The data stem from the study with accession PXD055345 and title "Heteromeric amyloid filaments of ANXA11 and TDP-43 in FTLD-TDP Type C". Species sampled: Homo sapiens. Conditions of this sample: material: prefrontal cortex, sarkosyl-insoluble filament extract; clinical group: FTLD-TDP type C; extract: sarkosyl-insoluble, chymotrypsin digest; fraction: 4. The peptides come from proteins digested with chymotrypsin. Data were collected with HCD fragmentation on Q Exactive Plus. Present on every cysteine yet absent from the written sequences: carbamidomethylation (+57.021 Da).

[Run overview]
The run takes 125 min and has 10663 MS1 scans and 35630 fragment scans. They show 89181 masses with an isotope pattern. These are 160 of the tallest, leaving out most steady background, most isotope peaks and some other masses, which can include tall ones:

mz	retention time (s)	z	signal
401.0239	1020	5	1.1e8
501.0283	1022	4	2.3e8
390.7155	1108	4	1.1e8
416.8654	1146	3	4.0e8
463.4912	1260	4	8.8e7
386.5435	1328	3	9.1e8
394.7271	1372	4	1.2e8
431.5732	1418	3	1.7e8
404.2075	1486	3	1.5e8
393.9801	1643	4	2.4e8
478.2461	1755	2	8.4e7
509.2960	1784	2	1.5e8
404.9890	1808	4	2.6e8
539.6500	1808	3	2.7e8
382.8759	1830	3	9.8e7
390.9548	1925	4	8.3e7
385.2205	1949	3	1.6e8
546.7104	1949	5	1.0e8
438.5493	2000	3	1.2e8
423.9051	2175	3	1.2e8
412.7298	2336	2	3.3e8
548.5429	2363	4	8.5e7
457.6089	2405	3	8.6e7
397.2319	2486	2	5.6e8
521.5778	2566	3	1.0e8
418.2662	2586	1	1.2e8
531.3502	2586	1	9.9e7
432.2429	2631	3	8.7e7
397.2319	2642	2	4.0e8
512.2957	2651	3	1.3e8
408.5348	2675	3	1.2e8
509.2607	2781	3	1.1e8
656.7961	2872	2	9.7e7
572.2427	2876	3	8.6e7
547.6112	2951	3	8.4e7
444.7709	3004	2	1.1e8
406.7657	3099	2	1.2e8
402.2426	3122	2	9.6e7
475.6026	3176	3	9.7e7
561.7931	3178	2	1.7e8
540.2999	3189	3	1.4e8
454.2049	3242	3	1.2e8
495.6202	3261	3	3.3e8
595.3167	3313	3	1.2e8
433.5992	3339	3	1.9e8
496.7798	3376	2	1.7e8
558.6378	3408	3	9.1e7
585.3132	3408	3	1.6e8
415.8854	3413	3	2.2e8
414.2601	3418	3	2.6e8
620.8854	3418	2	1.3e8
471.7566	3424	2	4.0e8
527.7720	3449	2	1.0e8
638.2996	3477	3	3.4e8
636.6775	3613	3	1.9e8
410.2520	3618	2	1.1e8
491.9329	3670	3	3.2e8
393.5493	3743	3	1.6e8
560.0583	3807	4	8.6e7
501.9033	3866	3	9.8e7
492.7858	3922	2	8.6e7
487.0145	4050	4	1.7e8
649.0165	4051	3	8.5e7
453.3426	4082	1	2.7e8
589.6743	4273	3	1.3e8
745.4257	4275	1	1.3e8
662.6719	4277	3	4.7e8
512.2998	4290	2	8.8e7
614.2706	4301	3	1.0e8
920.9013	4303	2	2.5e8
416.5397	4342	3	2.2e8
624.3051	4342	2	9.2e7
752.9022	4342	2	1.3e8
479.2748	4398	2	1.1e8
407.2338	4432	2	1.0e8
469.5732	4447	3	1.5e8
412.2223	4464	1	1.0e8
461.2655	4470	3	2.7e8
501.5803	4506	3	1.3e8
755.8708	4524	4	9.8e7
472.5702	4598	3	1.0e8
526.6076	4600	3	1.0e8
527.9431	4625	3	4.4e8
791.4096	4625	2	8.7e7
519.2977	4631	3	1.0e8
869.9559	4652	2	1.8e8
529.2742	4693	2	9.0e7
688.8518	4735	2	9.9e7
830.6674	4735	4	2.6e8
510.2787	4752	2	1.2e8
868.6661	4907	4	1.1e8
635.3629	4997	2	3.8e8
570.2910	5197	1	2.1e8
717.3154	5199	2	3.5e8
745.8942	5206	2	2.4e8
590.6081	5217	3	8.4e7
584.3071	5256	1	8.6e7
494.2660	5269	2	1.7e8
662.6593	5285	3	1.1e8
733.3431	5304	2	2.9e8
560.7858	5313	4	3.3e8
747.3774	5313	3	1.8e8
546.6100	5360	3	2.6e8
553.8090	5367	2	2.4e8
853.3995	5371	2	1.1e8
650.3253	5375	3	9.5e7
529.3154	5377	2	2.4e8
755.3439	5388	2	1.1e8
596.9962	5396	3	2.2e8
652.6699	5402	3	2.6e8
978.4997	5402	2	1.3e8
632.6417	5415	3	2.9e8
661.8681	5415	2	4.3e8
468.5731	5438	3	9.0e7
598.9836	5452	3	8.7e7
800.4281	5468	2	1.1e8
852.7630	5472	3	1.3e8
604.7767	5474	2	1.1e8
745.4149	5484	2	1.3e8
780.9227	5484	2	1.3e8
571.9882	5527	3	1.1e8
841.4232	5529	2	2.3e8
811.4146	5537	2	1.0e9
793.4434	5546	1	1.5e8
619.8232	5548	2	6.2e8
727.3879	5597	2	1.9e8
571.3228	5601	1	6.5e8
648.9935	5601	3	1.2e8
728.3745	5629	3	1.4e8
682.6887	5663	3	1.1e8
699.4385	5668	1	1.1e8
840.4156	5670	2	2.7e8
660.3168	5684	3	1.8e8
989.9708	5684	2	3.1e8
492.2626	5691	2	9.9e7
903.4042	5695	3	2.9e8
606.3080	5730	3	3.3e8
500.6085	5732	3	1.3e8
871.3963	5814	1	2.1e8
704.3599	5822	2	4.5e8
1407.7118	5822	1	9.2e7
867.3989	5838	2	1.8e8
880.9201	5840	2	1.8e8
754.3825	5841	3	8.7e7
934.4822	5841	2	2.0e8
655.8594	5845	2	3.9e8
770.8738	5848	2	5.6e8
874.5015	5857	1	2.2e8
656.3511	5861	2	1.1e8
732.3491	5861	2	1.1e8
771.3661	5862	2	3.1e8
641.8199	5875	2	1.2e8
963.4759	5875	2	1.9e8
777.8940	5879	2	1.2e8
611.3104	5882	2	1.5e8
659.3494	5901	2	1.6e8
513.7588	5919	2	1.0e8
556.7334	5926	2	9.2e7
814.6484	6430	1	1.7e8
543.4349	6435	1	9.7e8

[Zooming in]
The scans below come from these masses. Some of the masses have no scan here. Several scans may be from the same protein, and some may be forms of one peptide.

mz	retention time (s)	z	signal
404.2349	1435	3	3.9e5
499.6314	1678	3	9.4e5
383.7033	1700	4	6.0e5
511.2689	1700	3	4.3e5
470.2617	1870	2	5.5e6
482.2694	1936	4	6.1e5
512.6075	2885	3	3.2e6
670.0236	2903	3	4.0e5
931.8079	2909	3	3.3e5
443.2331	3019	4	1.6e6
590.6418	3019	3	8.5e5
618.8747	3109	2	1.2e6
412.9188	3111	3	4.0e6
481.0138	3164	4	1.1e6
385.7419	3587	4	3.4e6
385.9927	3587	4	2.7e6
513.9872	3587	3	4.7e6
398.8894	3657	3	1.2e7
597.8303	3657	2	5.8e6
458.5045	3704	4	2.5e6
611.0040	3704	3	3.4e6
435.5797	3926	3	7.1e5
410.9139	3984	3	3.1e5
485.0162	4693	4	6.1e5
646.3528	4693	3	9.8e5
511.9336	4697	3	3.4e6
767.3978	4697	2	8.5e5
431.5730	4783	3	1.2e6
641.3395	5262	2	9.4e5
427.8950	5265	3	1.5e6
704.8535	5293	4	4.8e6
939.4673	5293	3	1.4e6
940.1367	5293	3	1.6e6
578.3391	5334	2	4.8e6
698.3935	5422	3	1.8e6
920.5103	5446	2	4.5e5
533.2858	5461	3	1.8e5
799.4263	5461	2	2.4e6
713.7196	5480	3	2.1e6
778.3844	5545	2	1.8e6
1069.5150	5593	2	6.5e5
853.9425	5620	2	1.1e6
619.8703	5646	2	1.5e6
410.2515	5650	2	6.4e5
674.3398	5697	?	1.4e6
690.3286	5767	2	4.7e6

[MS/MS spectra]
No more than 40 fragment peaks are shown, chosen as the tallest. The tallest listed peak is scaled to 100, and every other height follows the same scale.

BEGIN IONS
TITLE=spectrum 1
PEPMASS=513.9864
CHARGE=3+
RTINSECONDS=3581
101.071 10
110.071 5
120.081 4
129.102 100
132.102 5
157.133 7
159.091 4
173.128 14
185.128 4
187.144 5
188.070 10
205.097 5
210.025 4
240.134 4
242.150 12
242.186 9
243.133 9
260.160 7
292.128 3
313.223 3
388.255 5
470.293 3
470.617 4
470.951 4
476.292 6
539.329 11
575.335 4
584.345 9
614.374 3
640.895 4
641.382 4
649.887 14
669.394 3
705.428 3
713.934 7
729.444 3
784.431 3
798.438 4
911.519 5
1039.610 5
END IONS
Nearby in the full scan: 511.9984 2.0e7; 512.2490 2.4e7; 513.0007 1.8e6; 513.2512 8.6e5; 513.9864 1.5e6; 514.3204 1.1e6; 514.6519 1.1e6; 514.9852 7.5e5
Candidate peptides:
#1 LKALQEKVEIKQL - 99%
Peak identities:
132.102 y1
260.160 y2
388.255 y3
729.444 y6
614.374 y10^2
649.887 y11^2
713.934 y12^2
476.292 y12^3
242.186 b2
313.223 b3
1039.610 b9
640.895 b11^2
242.150 y2-H2O
243.133 y2-NH3
470.293 KVEI internal
101.071 imm Q

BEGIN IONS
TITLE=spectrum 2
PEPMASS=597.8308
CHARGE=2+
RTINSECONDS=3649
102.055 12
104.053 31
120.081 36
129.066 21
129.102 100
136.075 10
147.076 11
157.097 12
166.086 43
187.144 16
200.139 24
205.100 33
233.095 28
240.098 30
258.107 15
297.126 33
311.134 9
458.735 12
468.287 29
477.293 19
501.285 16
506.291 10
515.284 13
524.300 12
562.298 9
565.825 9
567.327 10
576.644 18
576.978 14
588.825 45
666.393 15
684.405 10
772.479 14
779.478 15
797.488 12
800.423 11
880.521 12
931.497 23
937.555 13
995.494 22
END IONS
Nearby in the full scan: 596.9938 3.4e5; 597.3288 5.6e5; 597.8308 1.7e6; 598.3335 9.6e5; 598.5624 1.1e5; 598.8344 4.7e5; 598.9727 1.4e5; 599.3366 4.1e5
Candidate peptides:
#1 EQAKKVITMF - 99%
Peak identities:
166.086 y1
297.126 y2
937.555 y8
258.107 b2
684.405 b6
797.488 b7
515.284 b9^2
524.300 y9-H2O^2
240.098 b2-H2O
311.134 b3-H2O
567.327 b5-H2O
666.393 b6-H2O
779.478 b7-H2O
880.521 b8-H2O
506.291 b9-H2O^2
102.055 a1
588.825 p-H2O^2
200.139 AK internal
205.100 TM-CO internal
233.095 TM internal
104.053 imm M
120.081 imm F

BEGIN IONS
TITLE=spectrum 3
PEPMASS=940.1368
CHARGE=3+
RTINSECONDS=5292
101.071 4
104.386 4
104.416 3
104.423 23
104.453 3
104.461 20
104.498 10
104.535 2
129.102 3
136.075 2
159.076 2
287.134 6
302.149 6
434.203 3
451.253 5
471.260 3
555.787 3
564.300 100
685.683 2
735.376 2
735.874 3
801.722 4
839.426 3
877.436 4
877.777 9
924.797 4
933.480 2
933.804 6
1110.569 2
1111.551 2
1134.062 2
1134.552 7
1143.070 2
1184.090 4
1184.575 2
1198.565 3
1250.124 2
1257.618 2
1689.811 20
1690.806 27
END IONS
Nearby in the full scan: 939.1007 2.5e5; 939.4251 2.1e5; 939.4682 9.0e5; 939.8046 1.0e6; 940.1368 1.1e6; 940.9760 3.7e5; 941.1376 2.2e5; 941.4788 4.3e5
Candidate peptides:
#1 TGQFVTEEVAREQVDPERSSRLPW isolated at M+2 - 90%
Peak identities:
302.149 y2
451.253 y7^2
564.300 y9^2
735.376 y12^2
159.076 b2
287.134 b3
434.203 b4
1689.811 b15
1110.569 y9-NH3
555.787 y9-NH3^2
1134.062 y19-NH3^2
101.071 imm Q
735.874 y12^2+i
1690.806 b15+i

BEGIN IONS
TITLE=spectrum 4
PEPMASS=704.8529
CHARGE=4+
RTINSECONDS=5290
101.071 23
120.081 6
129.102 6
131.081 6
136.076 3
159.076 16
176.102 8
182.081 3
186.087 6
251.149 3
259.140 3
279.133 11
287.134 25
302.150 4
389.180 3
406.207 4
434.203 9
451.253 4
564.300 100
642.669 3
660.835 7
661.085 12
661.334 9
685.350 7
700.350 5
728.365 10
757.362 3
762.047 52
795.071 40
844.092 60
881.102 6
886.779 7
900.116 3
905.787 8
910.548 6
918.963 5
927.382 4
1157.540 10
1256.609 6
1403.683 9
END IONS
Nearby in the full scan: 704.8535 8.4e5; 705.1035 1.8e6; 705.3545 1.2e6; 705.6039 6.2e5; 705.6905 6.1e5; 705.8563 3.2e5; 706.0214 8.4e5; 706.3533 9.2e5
Candidate peptides:
#1 TGQFVTEEVAREQVDPERSSRLPW - 90%
Peak identities:
302.150 y2
451.253 y7^2
564.300 y9^2
685.350 y17^3
728.365 y18^3
762.047 y19^3
795.071 y20^3
844.092 y21^3
886.779 y22^3
905.787 y23^3
159.076 b2
287.134 b3
434.203 b4
131.081 a2
259.140 a3
406.207 a4
700.350 p-H2O^4
186.087 GQ internal
101.071 imm Q
120.081 imm F

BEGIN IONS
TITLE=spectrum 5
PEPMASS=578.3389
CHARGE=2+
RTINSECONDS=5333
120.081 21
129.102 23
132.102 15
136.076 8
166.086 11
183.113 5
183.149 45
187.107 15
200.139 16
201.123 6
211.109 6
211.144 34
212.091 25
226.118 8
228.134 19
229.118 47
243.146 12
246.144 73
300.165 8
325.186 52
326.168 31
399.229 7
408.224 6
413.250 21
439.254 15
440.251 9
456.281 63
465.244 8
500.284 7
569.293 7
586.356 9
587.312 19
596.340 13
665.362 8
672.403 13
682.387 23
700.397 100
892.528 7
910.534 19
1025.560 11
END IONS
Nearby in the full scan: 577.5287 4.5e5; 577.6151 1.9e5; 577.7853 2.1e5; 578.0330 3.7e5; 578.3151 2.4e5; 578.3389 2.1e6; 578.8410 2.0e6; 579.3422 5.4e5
Candidate peptides:
#1 NKGISSIPINL - 99%
Peak identities:
132.102 y1
246.144 y2
456.281 y4
243.146 b2
300.165 b3
413.250 b4
500.284 b5
587.312 b6
700.397 b7
399.229 b8^2
910.534 b9
228.134 y2-H2O
229.118 y2-NH3
439.254 y4-NH3
226.118 b2-NH3
682.387 b7-H2O
892.528 b9-H2O
672.403 a7
183.113 IS-H2O internal
183.149 IP-CO internal
201.123 IS internal
211.144 IP internal
325.186 PIN internal

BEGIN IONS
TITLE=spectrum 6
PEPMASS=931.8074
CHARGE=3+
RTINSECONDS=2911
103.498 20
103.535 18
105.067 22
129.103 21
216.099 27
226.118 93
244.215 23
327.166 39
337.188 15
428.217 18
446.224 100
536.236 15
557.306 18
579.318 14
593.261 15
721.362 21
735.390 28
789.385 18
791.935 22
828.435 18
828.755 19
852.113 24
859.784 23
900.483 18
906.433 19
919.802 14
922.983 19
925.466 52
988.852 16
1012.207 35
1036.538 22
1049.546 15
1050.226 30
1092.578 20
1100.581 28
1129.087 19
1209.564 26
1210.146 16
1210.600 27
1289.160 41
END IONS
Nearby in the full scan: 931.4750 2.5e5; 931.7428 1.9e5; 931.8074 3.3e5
Candidate peptides:
#1 SQGTGTDKNKPNIKICTQVKGPEAGY isolated at M+2 - 65%
#2 SQGTGTDKN[Deamidated]KPNIKICTQVKGPEAGY isolated at M+1 - 10%
#3 SQGTGTDKNKPN[Deamidated]IKICTQVKGPEAGY isolated at M+1 - 10%
The 1 Da shift has two readings: isotope or deamidation.
Peak identities (first sequence):
536.236 y5
593.261 y6
721.362 y7
1049.546 y10
1209.564 y11
216.099 b2
735.390 b14^2
791.935 b15^2
1210.600 b12-H2O
925.466 p-NH3^3

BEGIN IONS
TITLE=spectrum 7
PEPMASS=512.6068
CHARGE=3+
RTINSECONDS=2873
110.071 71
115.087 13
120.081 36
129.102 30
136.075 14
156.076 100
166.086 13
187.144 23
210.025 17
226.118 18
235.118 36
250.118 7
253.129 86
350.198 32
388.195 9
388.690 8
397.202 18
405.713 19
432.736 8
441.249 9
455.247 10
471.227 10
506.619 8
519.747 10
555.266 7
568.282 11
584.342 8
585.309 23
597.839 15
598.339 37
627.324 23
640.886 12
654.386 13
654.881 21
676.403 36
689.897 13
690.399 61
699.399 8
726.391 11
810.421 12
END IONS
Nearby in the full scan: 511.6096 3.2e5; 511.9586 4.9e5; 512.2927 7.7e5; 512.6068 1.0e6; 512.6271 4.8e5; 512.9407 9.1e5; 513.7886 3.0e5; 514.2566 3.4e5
Candidate peptides:
#1 DKRANPQVGVAFPH - 90%
Peak identities:
156.076 y1
253.129 y2
627.324 y6
726.391 y7
585.309 b5
810.421 b7
405.713 b7^2
455.247 b8^2
235.118 y2-H2O
226.118 b2-H2O
568.282 b5-NH3
397.202 b7-NH3^2
110.071 imm H
120.081 imm F

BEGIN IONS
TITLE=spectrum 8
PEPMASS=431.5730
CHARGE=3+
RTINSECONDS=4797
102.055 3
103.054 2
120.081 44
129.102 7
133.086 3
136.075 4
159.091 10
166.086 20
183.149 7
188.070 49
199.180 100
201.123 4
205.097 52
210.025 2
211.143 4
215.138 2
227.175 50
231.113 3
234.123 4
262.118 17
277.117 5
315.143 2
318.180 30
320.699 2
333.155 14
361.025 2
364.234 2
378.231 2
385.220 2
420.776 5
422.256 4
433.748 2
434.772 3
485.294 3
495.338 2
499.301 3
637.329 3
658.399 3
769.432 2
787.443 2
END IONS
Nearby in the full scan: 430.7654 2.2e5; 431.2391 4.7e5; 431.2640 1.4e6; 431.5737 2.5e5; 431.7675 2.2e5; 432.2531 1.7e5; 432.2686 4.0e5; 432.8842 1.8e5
Candidate peptides: unassigned

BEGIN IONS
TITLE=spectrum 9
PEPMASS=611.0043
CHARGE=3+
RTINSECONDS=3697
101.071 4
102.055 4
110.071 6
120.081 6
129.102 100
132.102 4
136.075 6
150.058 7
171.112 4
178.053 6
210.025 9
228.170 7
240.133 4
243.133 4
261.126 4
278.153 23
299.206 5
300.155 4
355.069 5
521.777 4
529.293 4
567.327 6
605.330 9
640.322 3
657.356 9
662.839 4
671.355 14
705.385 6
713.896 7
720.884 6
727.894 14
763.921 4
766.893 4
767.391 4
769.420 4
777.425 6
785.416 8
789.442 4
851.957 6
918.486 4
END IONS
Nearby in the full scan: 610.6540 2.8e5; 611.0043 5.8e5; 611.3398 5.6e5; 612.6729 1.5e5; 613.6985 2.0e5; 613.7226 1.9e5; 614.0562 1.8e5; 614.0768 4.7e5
Candidate peptides:
#1 KGITEQQKEGLEIVKM - 99%
Peak identities:
150.058 y1
278.153 y2
789.442 y7
918.486 y8
766.893 y13^2
851.957 y15^2
299.206 b3
529.293 b5
657.356 b6
785.416 b7
521.777 b9^2
671.355 b12^2
727.894 b13^2
777.425 b14^2
261.126 y2-NH3
640.322 b6-NH3
767.391 b7-H2O
662.839 b12-NH3^2
605.330 p-NH3^3
300.155 EGL internal
101.071 imm Q
102.055 imm E

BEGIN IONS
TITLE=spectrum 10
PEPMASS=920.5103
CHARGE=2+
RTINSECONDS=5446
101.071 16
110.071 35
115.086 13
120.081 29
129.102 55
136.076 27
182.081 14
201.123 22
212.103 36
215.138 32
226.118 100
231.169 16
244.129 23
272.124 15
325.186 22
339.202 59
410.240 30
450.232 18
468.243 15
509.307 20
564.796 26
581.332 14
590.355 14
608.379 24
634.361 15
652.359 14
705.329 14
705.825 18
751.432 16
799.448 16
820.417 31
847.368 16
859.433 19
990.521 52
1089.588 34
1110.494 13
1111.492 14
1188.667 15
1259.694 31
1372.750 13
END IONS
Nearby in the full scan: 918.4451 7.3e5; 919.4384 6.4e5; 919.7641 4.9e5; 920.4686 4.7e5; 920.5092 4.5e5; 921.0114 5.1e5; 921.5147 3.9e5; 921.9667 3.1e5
Candidate peptides:
#1 ELPQIAVVGGQSAGKSSVL - 90%
Peak identities:
231.169 y2
590.355 y6
990.521 y11
1089.588 y12
1188.667 y13
1259.694 y14
799.448 y17^2
468.243 b4
581.332 b5
652.359 b6
751.432 b7
450.232 b4-H2O
634.361 b6-H2O
215.138 a2
339.202 LPQ internal
410.240 PQIA internal
509.307 PQIAV internal
608.379 PQIAVV internal
101.071 imm Q

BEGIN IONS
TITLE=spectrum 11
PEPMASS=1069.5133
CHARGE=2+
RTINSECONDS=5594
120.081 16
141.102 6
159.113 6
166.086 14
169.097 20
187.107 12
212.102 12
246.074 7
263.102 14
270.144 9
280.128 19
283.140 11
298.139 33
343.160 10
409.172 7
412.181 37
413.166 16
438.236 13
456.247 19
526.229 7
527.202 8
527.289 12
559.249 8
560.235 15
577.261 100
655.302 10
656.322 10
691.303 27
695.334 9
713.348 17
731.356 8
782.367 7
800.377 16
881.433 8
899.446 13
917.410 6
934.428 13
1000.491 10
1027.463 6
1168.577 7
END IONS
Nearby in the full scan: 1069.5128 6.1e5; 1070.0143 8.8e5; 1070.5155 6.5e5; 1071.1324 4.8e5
Candidate peptides:
#1 SVSSLAEGSVTSVGSVNPAENF - 90%
Peak identities:
166.086 y1
280.128 y2
409.172 y3
577.261 y5
691.303 y6
934.428 y9
187.107 b2
731.356 b8
263.102 y2-NH3
559.249 y5-H2O
560.235 y5-NH3
169.097 b2-H2O
343.160 b4-H2O
456.247 b5-H2O
656.322 b7-H2O
713.348 b8-H2O
800.377 b9-H2O
899.446 b10-H2O
1000.491 b11-H2O
159.113 a2
212.102 NP internal
283.140 NPA internal
298.139 PAE internal
412.181 NPAE internal
120.081 imm F

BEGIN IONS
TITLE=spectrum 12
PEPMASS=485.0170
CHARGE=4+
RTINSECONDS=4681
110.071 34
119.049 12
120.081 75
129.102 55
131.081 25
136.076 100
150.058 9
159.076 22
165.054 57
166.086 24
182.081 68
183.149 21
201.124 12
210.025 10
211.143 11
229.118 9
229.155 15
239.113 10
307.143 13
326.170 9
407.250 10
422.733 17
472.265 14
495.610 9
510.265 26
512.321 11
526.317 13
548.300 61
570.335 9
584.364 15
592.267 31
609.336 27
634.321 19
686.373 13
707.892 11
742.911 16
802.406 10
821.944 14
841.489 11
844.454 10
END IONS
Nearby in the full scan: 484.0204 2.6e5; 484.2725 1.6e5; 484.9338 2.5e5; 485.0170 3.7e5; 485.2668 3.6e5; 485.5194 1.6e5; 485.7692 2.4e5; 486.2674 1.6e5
Candidate peptides:
#1 SAIGKREVPIPEHIDIY - 90%
Peak identities:
182.081 y1
159.076 b2
841.489 b8
526.317 b10^2
707.892 b13^2
472.265 b13^3
821.944 b15^2
548.300 b15^3
131.081 a2
326.170 EVP internal
110.071 imm H
136.076 imm Y

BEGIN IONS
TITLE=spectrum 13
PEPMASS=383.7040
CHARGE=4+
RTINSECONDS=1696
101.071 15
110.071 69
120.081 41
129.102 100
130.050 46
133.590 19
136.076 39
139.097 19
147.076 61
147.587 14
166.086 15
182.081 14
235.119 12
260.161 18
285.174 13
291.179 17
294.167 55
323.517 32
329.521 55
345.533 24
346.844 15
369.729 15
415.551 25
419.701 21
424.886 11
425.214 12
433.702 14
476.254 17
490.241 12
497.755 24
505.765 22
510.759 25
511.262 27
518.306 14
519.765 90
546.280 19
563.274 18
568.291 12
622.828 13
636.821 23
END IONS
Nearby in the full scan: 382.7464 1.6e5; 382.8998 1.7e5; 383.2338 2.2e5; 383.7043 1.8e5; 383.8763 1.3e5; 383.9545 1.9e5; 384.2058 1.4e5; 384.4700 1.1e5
Candidate peptides:
#1 RHIADRMGTPHLQ - 99%
Peak identities:
147.076 y1
260.161 y2
563.274 y10^2
294.167 b2
147.587 b2^2
519.765 b9^2
346.844 b9^3
568.291 b10^2
636.821 b11^2
424.886 b11^3
130.050 y1-NH3
510.759 b9-H2O^2
235.119 PH internal
101.071 imm Q
110.071 imm H
511.262 b9-H2O^2+i

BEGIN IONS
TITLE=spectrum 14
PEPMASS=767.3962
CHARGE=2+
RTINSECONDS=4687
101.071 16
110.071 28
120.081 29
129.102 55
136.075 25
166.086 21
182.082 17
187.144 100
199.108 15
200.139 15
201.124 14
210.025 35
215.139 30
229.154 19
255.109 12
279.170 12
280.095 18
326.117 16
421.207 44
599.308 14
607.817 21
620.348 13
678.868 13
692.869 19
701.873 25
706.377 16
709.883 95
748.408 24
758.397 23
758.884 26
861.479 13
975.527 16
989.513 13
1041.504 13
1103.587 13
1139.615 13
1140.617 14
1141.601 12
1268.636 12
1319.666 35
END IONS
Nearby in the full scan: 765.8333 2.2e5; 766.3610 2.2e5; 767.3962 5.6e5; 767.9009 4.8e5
Candidate peptides:
#1 TISEQNIQRANLF - 90%
Peak identities:
166.086 y1
279.170 y2
620.348 y5
748.408 y6
975.527 y8
1103.587 y9
1319.666 y11
215.139 b2
1141.601 b10
607.817 y10-H2O^2
187.144 a2
758.397 p-H2O^2
758.884 p-NH3^2
201.124 IS internal
101.071 imm Q
120.081 imm F

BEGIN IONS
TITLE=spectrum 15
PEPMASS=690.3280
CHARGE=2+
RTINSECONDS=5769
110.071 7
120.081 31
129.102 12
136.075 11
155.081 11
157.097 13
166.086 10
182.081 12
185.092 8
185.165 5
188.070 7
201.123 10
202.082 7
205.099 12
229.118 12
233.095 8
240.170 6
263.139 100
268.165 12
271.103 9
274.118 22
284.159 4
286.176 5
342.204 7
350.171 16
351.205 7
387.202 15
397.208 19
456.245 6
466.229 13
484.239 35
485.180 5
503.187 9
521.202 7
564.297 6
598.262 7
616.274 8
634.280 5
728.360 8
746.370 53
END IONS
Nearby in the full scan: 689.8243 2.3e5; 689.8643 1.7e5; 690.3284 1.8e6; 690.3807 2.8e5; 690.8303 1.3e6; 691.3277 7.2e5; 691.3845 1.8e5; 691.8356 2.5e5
Candidate peptides:
#1 TMSNSIPGIESPF - 99%
Peak identities:
166.086 y1
263.139 y2
350.171 y3
746.370 y7
233.095 b2
521.202 b5
634.280 b6
728.360 y7-H2O
503.187 b5-H2O
616.274 b6-H2O
205.099 a2
155.081 PG internal
157.097 SP-CO internal
185.092 SP internal
201.123 SI internal
202.082 SN internal
268.165 IPG internal
397.208 PGIE internal
484.239 PGIES internal
120.081 imm F

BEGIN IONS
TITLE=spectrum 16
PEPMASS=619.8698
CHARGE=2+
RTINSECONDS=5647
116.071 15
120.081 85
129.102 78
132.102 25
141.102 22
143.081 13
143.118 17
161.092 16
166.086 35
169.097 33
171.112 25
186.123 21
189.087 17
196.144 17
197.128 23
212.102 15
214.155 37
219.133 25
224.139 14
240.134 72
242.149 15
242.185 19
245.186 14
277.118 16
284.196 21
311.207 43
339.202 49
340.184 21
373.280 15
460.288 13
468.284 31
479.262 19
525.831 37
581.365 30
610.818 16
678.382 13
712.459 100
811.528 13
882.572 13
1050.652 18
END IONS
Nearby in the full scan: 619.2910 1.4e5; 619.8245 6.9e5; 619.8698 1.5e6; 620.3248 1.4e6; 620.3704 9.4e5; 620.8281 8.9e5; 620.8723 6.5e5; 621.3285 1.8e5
Candidate peptides:
#1 STPAAVPELKLL - 99%
Peak identities:
132.102 y1
245.186 y2
373.280 y3
712.459 y6
811.528 y7
882.572 y8
1050.652 y10
525.831 y10^2
189.087 b2
161.092 a2
240.134 PAA internal
242.149 AAV internal
339.202 PAAV internal
340.184 PEL internal
468.284 PELK internal
581.365 PELKL internal

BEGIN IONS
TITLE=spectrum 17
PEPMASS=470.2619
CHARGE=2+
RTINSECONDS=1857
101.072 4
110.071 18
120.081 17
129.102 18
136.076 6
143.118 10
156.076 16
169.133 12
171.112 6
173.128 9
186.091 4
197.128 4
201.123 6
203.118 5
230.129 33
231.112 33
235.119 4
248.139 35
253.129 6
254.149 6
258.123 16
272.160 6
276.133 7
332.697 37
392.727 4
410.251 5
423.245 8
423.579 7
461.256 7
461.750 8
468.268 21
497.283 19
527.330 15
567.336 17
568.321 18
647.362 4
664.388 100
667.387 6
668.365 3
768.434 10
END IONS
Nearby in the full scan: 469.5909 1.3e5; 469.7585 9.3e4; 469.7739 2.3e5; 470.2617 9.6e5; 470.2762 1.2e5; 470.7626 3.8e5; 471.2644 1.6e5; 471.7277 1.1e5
Candidate peptides:
#1 QFPVGRVH - 85%
Peak identities:
156.076 y1
468.268 y4
567.336 y5
664.388 y6
332.697 y6^2
276.133 b2
392.727 b7^2
647.362 y6-NH3
258.123 b2-H2O
101.072 a1
248.139 a2
461.256 p-H2O^2
461.750 p-NH3^2
169.133 PV-CO internal
197.128 PV internal
254.149 PVG internal
410.251 PVGR internal
110.071 imm H
120.081 imm F

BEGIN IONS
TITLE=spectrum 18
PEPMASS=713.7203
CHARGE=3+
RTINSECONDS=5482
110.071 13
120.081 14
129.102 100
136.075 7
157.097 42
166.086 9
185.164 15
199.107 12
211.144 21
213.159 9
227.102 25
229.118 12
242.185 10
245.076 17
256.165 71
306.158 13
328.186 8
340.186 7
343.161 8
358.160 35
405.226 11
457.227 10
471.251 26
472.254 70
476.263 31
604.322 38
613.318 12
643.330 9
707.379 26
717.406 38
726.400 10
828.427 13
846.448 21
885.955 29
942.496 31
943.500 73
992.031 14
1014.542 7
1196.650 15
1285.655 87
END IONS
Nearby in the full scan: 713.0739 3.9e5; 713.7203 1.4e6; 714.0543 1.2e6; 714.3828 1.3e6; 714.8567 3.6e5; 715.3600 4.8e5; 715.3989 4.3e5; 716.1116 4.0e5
Candidate peptides:
#1 GVVLDEIKPSSAPELQAVRM - 99%
Peak identities:
306.158 y2
405.226 y3
476.263 y4
604.322 y5
717.406 y6
846.448 y7
943.500 y8
472.254 y8^2
1014.542 y9
1285.655 y12
643.330 y12^2
707.379 y13^2
885.955 y16^2
942.496 y17^2
992.031 y18^2
157.097 b2
256.165 b3
613.318 b6
726.400 b7
1196.650 b12
129.102 a2
185.164 VL-CO internal
199.107 PE-CO internal
213.159 VL internal
227.102 PE internal
229.118 LD internal
242.185 IK internal
245.076 DE internal
328.186 VLD internal
340.186 PEL internal
343.161 PSSA internal
358.160 LDE internal
457.227 VLDE internal

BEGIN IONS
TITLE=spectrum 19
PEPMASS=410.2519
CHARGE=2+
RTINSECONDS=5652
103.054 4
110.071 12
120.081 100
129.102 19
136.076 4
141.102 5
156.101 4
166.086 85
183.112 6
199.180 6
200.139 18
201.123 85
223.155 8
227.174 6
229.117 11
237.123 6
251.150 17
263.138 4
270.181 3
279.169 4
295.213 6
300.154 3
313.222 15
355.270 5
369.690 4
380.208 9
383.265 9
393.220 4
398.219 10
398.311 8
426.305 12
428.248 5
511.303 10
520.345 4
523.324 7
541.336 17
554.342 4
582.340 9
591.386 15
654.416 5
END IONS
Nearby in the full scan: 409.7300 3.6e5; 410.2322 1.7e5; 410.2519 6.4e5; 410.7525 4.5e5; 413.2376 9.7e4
Candidate peptides:
#1 DLAKIIF - 95%
Peak identities:
166.086 y1
279.169 y2
520.345 y4
591.386 y5
229.117 b2
300.154 b3
428.248 b4
541.336 b5
654.416 b6
523.324 b5-H2O
201.123 a2
199.180 II-CO internal
200.139 AK internal
227.174 II internal
313.222 LAK internal
355.270 KII internal
426.305 LAKI internal
120.081 imm F

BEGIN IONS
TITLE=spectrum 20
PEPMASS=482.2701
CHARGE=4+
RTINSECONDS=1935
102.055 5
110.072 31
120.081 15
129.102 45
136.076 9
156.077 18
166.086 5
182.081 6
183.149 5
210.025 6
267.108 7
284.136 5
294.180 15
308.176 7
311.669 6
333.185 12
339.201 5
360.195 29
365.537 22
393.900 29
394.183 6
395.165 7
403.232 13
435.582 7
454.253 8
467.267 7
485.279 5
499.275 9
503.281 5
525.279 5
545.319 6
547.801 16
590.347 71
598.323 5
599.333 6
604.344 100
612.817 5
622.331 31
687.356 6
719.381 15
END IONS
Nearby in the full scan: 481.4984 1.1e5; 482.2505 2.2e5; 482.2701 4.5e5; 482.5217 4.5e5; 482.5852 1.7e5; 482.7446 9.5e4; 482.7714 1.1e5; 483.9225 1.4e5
Candidate peptides:
#1 HRALHPREPLPPIQQH - 99%
Peak identities:
156.077 y1
284.136 y2
525.279 y4
622.331 y5
311.669 y5^2
719.381 y6
360.195 y6^2
308.176 b5^2
499.275 b8^2
333.185 b8^3
547.801 b9^2
365.537 b9^3
604.344 b10^2
403.232 b10^3
435.582 b11^3
267.108 y2-NH3
394.183 y3-H2O
395.165 y3-NH3
598.323 b5-NH3
339.201 PIQ internal
102.055 imm E
110.072 imm H

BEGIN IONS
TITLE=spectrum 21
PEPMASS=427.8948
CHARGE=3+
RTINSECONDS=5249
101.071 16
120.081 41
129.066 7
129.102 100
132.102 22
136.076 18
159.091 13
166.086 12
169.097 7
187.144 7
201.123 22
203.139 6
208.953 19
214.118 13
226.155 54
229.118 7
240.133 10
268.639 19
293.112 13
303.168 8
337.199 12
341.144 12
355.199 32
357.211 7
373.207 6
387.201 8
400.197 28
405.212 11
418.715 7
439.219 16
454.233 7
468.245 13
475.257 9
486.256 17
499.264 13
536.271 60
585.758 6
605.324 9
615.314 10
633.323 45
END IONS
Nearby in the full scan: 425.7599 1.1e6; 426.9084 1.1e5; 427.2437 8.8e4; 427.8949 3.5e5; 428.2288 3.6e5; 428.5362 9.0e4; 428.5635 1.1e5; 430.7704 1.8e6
Candidate peptides:
#1 DLKEFLPKEY - 99%
Peak identities:
439.219 y3
536.271 y4
268.639 y4^2
229.118 b2
357.211 b3
486.256 b4
633.323 b5
293.112 y2-H2O
454.233 y7-H2O^2
468.245 b4-H2O
615.314 b5-H2O
201.123 a2
605.324 a5
355.199 PKE internal
387.201 KEF-H2O internal
405.212 KEF internal
120.081 imm F
136.076 imm Y

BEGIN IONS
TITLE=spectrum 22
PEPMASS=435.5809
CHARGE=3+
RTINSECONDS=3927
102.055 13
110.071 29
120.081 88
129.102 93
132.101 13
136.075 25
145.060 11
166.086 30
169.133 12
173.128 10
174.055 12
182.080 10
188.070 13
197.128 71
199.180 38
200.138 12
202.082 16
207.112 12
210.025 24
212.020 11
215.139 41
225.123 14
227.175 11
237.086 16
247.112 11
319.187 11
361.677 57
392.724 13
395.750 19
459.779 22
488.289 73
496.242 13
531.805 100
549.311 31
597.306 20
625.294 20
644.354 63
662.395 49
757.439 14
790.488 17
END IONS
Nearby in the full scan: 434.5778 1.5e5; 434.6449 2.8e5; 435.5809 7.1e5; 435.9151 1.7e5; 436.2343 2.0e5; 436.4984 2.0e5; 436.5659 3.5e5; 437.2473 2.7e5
Candidate peptides:
#1 ELSGGAKINRIF - 99%
Peak identities:
166.086 y1
549.311 y4
662.395 y5
790.488 y6
395.750 y6^2
459.779 y8^2
488.289 y9^2
531.805 y10^2
225.123 b2-H2O
102.055 a1
215.139 a2
145.060 SG internal
200.138 AK internal
202.082 SGG internal
120.081 imm F

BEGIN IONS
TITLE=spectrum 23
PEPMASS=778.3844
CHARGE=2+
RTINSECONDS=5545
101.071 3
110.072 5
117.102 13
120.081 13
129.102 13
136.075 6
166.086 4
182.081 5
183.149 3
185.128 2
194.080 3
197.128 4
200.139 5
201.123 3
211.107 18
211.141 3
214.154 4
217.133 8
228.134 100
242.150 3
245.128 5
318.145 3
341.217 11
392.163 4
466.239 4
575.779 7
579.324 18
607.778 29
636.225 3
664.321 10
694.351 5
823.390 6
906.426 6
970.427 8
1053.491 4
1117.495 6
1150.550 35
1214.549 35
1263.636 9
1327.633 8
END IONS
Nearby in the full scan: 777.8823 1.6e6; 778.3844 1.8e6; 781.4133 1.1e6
Candidate peptides:
#1 VQLPFM[Oxidation]EDLRQY isolated at M+1 - 99%
Peak identities:
182.081 y1
466.239 y3
579.324 y4
694.351 y5
823.390 y6
970.427 y7
1117.495 y8
1214.549 y9
607.778 y9^2
1327.633 y10
664.321 y10^2
228.134 b2
341.217 b3
906.426 y7-CH4SO
1053.491 y8-CH4SO
1150.550 y9-CH4SO
575.779 y9-CH4SO^2
1263.636 y10-CH4SO
211.107 b2-NH3
200.139 a2
214.154 QL-CO internal
217.133 PF-CO internal
242.150 QL internal
245.128 PF internal
392.163 PFM[Oxidation] internal
101.071 imm Q
120.081 imm F
136.075 imm Y

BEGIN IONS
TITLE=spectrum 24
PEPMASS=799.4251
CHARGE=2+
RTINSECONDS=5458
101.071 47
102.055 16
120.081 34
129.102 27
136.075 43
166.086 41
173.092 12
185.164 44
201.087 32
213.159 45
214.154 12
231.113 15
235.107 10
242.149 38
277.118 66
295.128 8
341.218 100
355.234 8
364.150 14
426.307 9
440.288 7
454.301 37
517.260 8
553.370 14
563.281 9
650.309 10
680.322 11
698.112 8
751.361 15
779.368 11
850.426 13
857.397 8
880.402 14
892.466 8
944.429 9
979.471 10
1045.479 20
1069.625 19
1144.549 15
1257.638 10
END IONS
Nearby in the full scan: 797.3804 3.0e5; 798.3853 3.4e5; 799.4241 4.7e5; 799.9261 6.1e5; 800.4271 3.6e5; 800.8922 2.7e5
Candidate peptides:
#1 VLQLVTSKAEYAEF - 99%
Peak identities:
166.086 y1
295.128 y2
857.397 y7
944.429 y8
1045.479 y9
1144.549 y10
1257.638 y11
213.159 b2
341.218 b3
454.301 b4
553.370 b5
1069.625 b10
277.118 y2-H2O
185.164 a2
426.307 a4
173.092 AE-CO internal
201.087 AE internal
214.154 LQ-CO internal
235.107 YA internal
242.149 LQ internal
355.234 LQL internal
364.150 AEY internal
101.071 imm Q
102.055 imm E
120.081 imm F
136.075 imm Y

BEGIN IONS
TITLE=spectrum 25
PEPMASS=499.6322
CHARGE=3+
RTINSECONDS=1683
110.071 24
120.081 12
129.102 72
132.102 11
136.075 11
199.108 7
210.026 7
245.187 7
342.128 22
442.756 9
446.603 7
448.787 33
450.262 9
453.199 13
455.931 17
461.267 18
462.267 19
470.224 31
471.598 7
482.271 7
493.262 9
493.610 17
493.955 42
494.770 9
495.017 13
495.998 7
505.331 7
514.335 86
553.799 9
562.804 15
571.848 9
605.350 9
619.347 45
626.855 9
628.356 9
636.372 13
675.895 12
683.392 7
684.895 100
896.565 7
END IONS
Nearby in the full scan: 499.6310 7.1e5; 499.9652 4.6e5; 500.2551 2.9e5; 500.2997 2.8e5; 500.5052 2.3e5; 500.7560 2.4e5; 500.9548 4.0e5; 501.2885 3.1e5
Candidate peptides:
#1 KPEDPTRKTKALL - 99%
Peak identities:
132.102 y1
245.187 y2
514.335 y9^2
571.848 y10^2
636.372 y11^2
684.895 y12^2
470.224 b4
626.855 b11^2
683.392 b12^2
505.331 y9-H2O^2
675.895 y12-H2O^2
453.199 b4-NH3
493.955 p-NH3^3
199.108 PT internal
342.128 PED internal

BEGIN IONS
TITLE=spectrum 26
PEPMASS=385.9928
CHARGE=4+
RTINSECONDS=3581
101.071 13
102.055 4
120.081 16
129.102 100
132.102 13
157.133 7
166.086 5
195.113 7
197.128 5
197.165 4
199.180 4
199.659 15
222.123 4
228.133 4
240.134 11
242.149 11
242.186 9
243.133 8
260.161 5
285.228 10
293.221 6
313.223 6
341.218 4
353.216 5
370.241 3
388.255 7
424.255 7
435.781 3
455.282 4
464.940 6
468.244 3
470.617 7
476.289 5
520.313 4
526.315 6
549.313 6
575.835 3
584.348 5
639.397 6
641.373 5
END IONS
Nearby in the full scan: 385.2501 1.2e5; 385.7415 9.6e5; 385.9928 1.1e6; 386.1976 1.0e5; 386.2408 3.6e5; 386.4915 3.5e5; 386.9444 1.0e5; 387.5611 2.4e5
Candidate peptides:
#1 LKALQEKVEIKQL isolated at M+1 - 99%
Peak identities:
132.102 y1
260.161 y2
388.255 y3
476.289 y12^3
242.186 b2
313.223 b3
520.313 b9^2
242.149 y2-H2O
243.133 y2-NH3
370.241 y3-H2O
549.313 y9-NH3^2
641.373 y11-NH3^2
285.228 a3
101.071 imm Q
102.055 imm E

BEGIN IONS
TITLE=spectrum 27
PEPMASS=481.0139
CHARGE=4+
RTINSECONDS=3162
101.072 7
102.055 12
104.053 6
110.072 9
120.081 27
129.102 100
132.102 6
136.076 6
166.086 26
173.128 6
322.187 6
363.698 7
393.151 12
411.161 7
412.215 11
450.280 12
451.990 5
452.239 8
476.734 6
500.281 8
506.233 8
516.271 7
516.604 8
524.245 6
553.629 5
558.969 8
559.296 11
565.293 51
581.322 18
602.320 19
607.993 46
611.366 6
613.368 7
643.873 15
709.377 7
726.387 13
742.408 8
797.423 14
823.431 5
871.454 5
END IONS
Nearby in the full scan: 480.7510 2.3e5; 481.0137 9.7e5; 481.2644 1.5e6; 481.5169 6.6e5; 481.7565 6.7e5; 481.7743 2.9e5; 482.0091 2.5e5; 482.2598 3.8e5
Candidate peptides:
#1 VKTRLELEENQMKRF - 99%
Peak identities:
166.086 y1
322.187 y2
450.280 y3
581.322 y4
709.377 y5
823.431 y6
412.215 y6^2
476.734 y7^2
565.293 y13^3
607.993 y14^3
500.281 TRLE internal
101.072 imm Q
102.055 imm E
104.053 imm M
120.081 imm F

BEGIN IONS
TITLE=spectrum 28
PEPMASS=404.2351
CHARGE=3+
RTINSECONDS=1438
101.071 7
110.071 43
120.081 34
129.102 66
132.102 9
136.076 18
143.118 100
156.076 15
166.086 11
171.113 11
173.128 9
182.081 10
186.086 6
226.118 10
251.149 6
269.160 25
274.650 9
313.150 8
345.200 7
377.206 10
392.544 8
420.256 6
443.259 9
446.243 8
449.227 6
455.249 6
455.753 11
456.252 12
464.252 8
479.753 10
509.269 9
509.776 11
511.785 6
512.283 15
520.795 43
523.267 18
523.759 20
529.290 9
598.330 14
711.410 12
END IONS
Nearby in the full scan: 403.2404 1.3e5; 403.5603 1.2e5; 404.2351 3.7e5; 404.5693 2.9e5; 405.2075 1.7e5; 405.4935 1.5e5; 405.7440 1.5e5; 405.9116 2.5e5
Candidate peptides:
#1 GLSNKINSKHL - 98%
Peak identities:
132.102 y1
269.160 y2
598.330 y5
711.410 y6
420.256 y7^2
520.795 y9^2
171.113 b2
251.149 y2-H2O
511.785 y9-H2O^2
512.283 y9-NH3^2
143.118 a2
443.259 LSNK internal
110.071 imm H

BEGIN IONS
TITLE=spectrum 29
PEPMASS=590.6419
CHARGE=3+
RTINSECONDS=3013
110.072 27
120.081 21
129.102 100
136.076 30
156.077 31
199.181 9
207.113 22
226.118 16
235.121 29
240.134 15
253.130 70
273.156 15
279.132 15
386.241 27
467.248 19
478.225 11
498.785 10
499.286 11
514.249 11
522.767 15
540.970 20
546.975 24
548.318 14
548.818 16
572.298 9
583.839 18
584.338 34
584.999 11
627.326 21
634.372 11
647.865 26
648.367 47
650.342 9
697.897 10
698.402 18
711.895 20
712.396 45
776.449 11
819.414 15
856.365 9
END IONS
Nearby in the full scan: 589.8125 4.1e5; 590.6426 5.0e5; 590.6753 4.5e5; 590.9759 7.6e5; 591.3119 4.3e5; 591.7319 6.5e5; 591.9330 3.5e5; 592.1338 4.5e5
Against scan 7, the neutral mass is about 234.11 Da heavier. Recurring here: that scan's y1, y2 and y6. Shifted by that mass, divided by the ion's charge: that scan's b5 to 819.414 (b7 here), b7^2 to 522.767 (b9^2 here), b8^2 to 572.298 (b10^2 here).
Candidate peptides:
#1 AYDKRANPQVGVAFPH - 90%
Peak identities:
156.077 y1
253.130 y2
627.326 y6
478.225 b4
819.414 b7
522.767 b9^2
572.298 b10^2
650.342 b12^2
235.121 y2-H2O
514.249 b9-NH3^2
207.113 a2
110.072 imm H
120.081 imm F
136.076 imm Y

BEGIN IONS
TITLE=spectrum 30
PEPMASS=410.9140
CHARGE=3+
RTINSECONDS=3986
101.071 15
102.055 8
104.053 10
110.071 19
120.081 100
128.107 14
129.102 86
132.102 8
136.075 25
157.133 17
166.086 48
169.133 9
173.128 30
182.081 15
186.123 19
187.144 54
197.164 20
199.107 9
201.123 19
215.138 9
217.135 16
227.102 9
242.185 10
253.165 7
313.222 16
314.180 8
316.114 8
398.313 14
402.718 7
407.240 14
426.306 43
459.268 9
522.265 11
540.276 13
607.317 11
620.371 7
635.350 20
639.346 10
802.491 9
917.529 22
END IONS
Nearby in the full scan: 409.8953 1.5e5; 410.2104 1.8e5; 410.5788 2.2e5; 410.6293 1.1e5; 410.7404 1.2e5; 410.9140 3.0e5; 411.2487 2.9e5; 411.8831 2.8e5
Candidate peptides:
#1 KLAIPEGKQVF isolated at M+1 - 90%
Peak identities:
166.086 y1
402.718 y7^2
242.185 b2
313.222 b3
426.306 b4
398.313 a4
314.180 GKQ internal
540.276 PEGKQ internal
639.346 PEGKQV internal
101.071 imm Q
102.055 imm E
120.081 imm F

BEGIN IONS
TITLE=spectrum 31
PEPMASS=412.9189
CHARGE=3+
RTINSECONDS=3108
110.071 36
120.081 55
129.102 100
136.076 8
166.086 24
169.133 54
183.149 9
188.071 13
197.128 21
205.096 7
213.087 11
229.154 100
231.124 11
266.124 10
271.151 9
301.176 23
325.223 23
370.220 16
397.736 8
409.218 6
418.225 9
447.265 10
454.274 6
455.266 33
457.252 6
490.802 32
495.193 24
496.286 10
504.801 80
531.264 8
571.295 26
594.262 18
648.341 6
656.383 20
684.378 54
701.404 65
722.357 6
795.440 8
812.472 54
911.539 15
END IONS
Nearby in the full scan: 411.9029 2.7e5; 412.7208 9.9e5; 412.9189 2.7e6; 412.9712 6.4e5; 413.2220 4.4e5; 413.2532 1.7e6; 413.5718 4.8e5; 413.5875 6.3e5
Candidate peptides:
#1 RNVSNLKPVPL - 99%
Peak identities:
229.154 y2
271.151 b2
370.220 b3
457.252 b4
571.295 b5
684.378 b6
812.472 b7
455.266 b8^2
504.801 b9^2
795.440 b7-NH3
397.736 b7-H2O^2
496.286 b9-NH3^2
656.383 a6
169.133 PV-CO internal
197.128 PV internal
325.223 KPV internal

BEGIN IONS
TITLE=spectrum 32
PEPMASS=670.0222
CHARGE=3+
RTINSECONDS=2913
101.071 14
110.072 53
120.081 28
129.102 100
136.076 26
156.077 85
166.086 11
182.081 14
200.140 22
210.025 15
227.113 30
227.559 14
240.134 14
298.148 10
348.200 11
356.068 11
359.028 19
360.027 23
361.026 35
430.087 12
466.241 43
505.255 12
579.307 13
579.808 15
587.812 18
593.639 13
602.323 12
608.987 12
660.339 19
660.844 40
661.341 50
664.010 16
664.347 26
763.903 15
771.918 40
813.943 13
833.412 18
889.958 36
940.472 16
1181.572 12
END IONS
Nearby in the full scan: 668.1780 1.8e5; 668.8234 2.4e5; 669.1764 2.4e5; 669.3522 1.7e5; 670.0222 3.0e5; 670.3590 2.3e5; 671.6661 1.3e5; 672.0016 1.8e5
Candidate peptides:
#1 KTLAQAARGVAASTTDPAAAH - 90%
Peak identities:
156.077 y1
227.113 y2
298.148 y3
466.241 y5
833.412 y18^2
889.958 y19^2
593.639 y19^3
940.472 y20^2
771.918 b16^2
664.010 p-H2O^3
664.347 p-NH3^3
240.134 PAA internal
101.071 imm Q
110.072 imm H

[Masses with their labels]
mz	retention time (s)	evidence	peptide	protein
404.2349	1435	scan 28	GLSNKINSKHL	APOB
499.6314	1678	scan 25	KPEDPTRKTKALL	DNM3
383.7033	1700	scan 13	RHIADRMGTPHLQ	DNM3
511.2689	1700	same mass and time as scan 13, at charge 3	RHIADRMGTPHLQ	DNM3
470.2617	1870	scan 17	QFPVGRVH	-
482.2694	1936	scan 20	HRALHPREPLPPIQQH	XRCC5
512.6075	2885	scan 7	DKRANPQVGVAFPH	XRCC5
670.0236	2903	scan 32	KTLAQAARGVAASTTDPAAAH	TLN2
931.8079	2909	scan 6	SQGTGTDKNKPNIKICTQVKGPEAGY isolated at M+2 (uncertain)	SCCPDH
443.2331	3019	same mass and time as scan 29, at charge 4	AYDKRANPQVGVAFPH	XRCC5
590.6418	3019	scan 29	AYDKRANPQVGVAFPH	XRCC5
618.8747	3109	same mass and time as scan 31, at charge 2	RNVSNLKPVPL	SCCPDH
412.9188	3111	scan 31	RNVSNLKPVPL	SCCPDH
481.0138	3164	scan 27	VKTRLELEENQMKRF	ABCF2
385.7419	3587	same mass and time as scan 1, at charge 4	LKALQEKVEIKQL	XRCC5
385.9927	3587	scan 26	LKALQEKVEIKQL isolated at M+1	XRCC5
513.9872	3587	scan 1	LKALQEKVEIKQL	XRCC5
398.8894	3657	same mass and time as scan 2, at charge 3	EQAKKVITMF	XRCC5
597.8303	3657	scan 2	EQAKKVITMF	XRCC5
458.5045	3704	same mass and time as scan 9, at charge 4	KGITEQQKEGLEIVKM	XRCC5
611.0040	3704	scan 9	KGITEQQKEGLEIVKM	XRCC5
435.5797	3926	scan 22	ELSGGAKINRIF	DNM3
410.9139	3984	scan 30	KLAIPEGKQVF isolated at M+1	APOB
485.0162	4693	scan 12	SAIGKREVPIPEHIDIY	ABCF2
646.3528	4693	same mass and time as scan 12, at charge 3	SAIGKREVPIPEHIDIY	ABCF2
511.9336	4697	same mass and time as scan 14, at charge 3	TISEQNIQRANLF	APOB
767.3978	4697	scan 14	TISEQNIQRANLF	APOB
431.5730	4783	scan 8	unknown	-
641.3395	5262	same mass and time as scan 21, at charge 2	DLKEFLPKEY	TLN2
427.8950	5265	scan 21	DLKEFLPKEY	TLN2
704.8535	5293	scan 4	TGQFVTEEVAREQVDPERSSRLPW	SCCPDH
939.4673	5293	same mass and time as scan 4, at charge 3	TGQFVTEEVAREQVDPERSSRLPW	SCCPDH
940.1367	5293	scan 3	TGQFVTEEVAREQVDPERSSRLPW isolated at M+2	SCCPDH
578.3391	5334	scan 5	NKGISSIPINL	DNM3
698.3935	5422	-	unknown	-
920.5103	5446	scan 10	ELPQIAVVGGQSAGKSSVL	DNM3
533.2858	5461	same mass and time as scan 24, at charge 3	VLQLVTSKAEYAEF	DNM3
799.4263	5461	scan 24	VLQLVTSKAEYAEF	DNM3
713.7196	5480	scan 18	GVVLDEIKPSSAPELQAVRM	COPE
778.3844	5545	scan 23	VQLPFM[Oxidation]EDLRQY isolated at M+1	XRCC5
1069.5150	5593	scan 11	SVSSLAEGSVTSVGSVNPAENF	XRCC5
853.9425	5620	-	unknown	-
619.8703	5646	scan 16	STPAAVPELKLL	NMNAT3
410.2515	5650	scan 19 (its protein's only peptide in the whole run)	DLAKIIF	NASP (rests on one peptide)
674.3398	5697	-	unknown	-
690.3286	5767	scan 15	TMSNSIPGIESPF	XRCC5

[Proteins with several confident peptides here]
- Scans 1, 2, 7, 9, 11, 15, 20, 23, 26 and 29: 9 peptides of X-ray repair cross-complementing protein 5 (XRCC5, P13010). These scans cover residues 19-41, 195-210, 396-411, 422-433, 496-511, 577-598 and 659-671 of its 732 residues.
- Scans 3, 4, 6 and 31: 3 peptides of Saccharopine dehydrogenase-like oxidoreductase (SCCPDH, Q8NBX0). These scans cover residues 19-42, 214-224 and 346-371 of its 429 residues.
- Scans 5, 10, 13, 22, 24 and 25: 6 peptides of Dynamin-3 (DNM3, Q9UQ16). These scans cover residues 30-48, 70-83, 112-122, 266-278, 318-330 and 355-366 of its 869 residues.
- Scans 12 and 27: 2 peptides of ATP-binding cassette sub-family F member 2 (ABCF2, Q9UG63). These scans cover residues 129-145 and 314-328 of its 623 residues.
- Scans 14, 28 and 30: 3 peptides of Apolipoprotein B-100 (APOB, P04114). These scans cover residues 132-142, 336-348 and 2958-2968 of its 4563 residues.
- Scans 21 and 32: 2 peptides of Talin-2 (TLN2, Q9Y4G6). These scans cover residues 263-272 and 1131-1151 of its 2542 residues.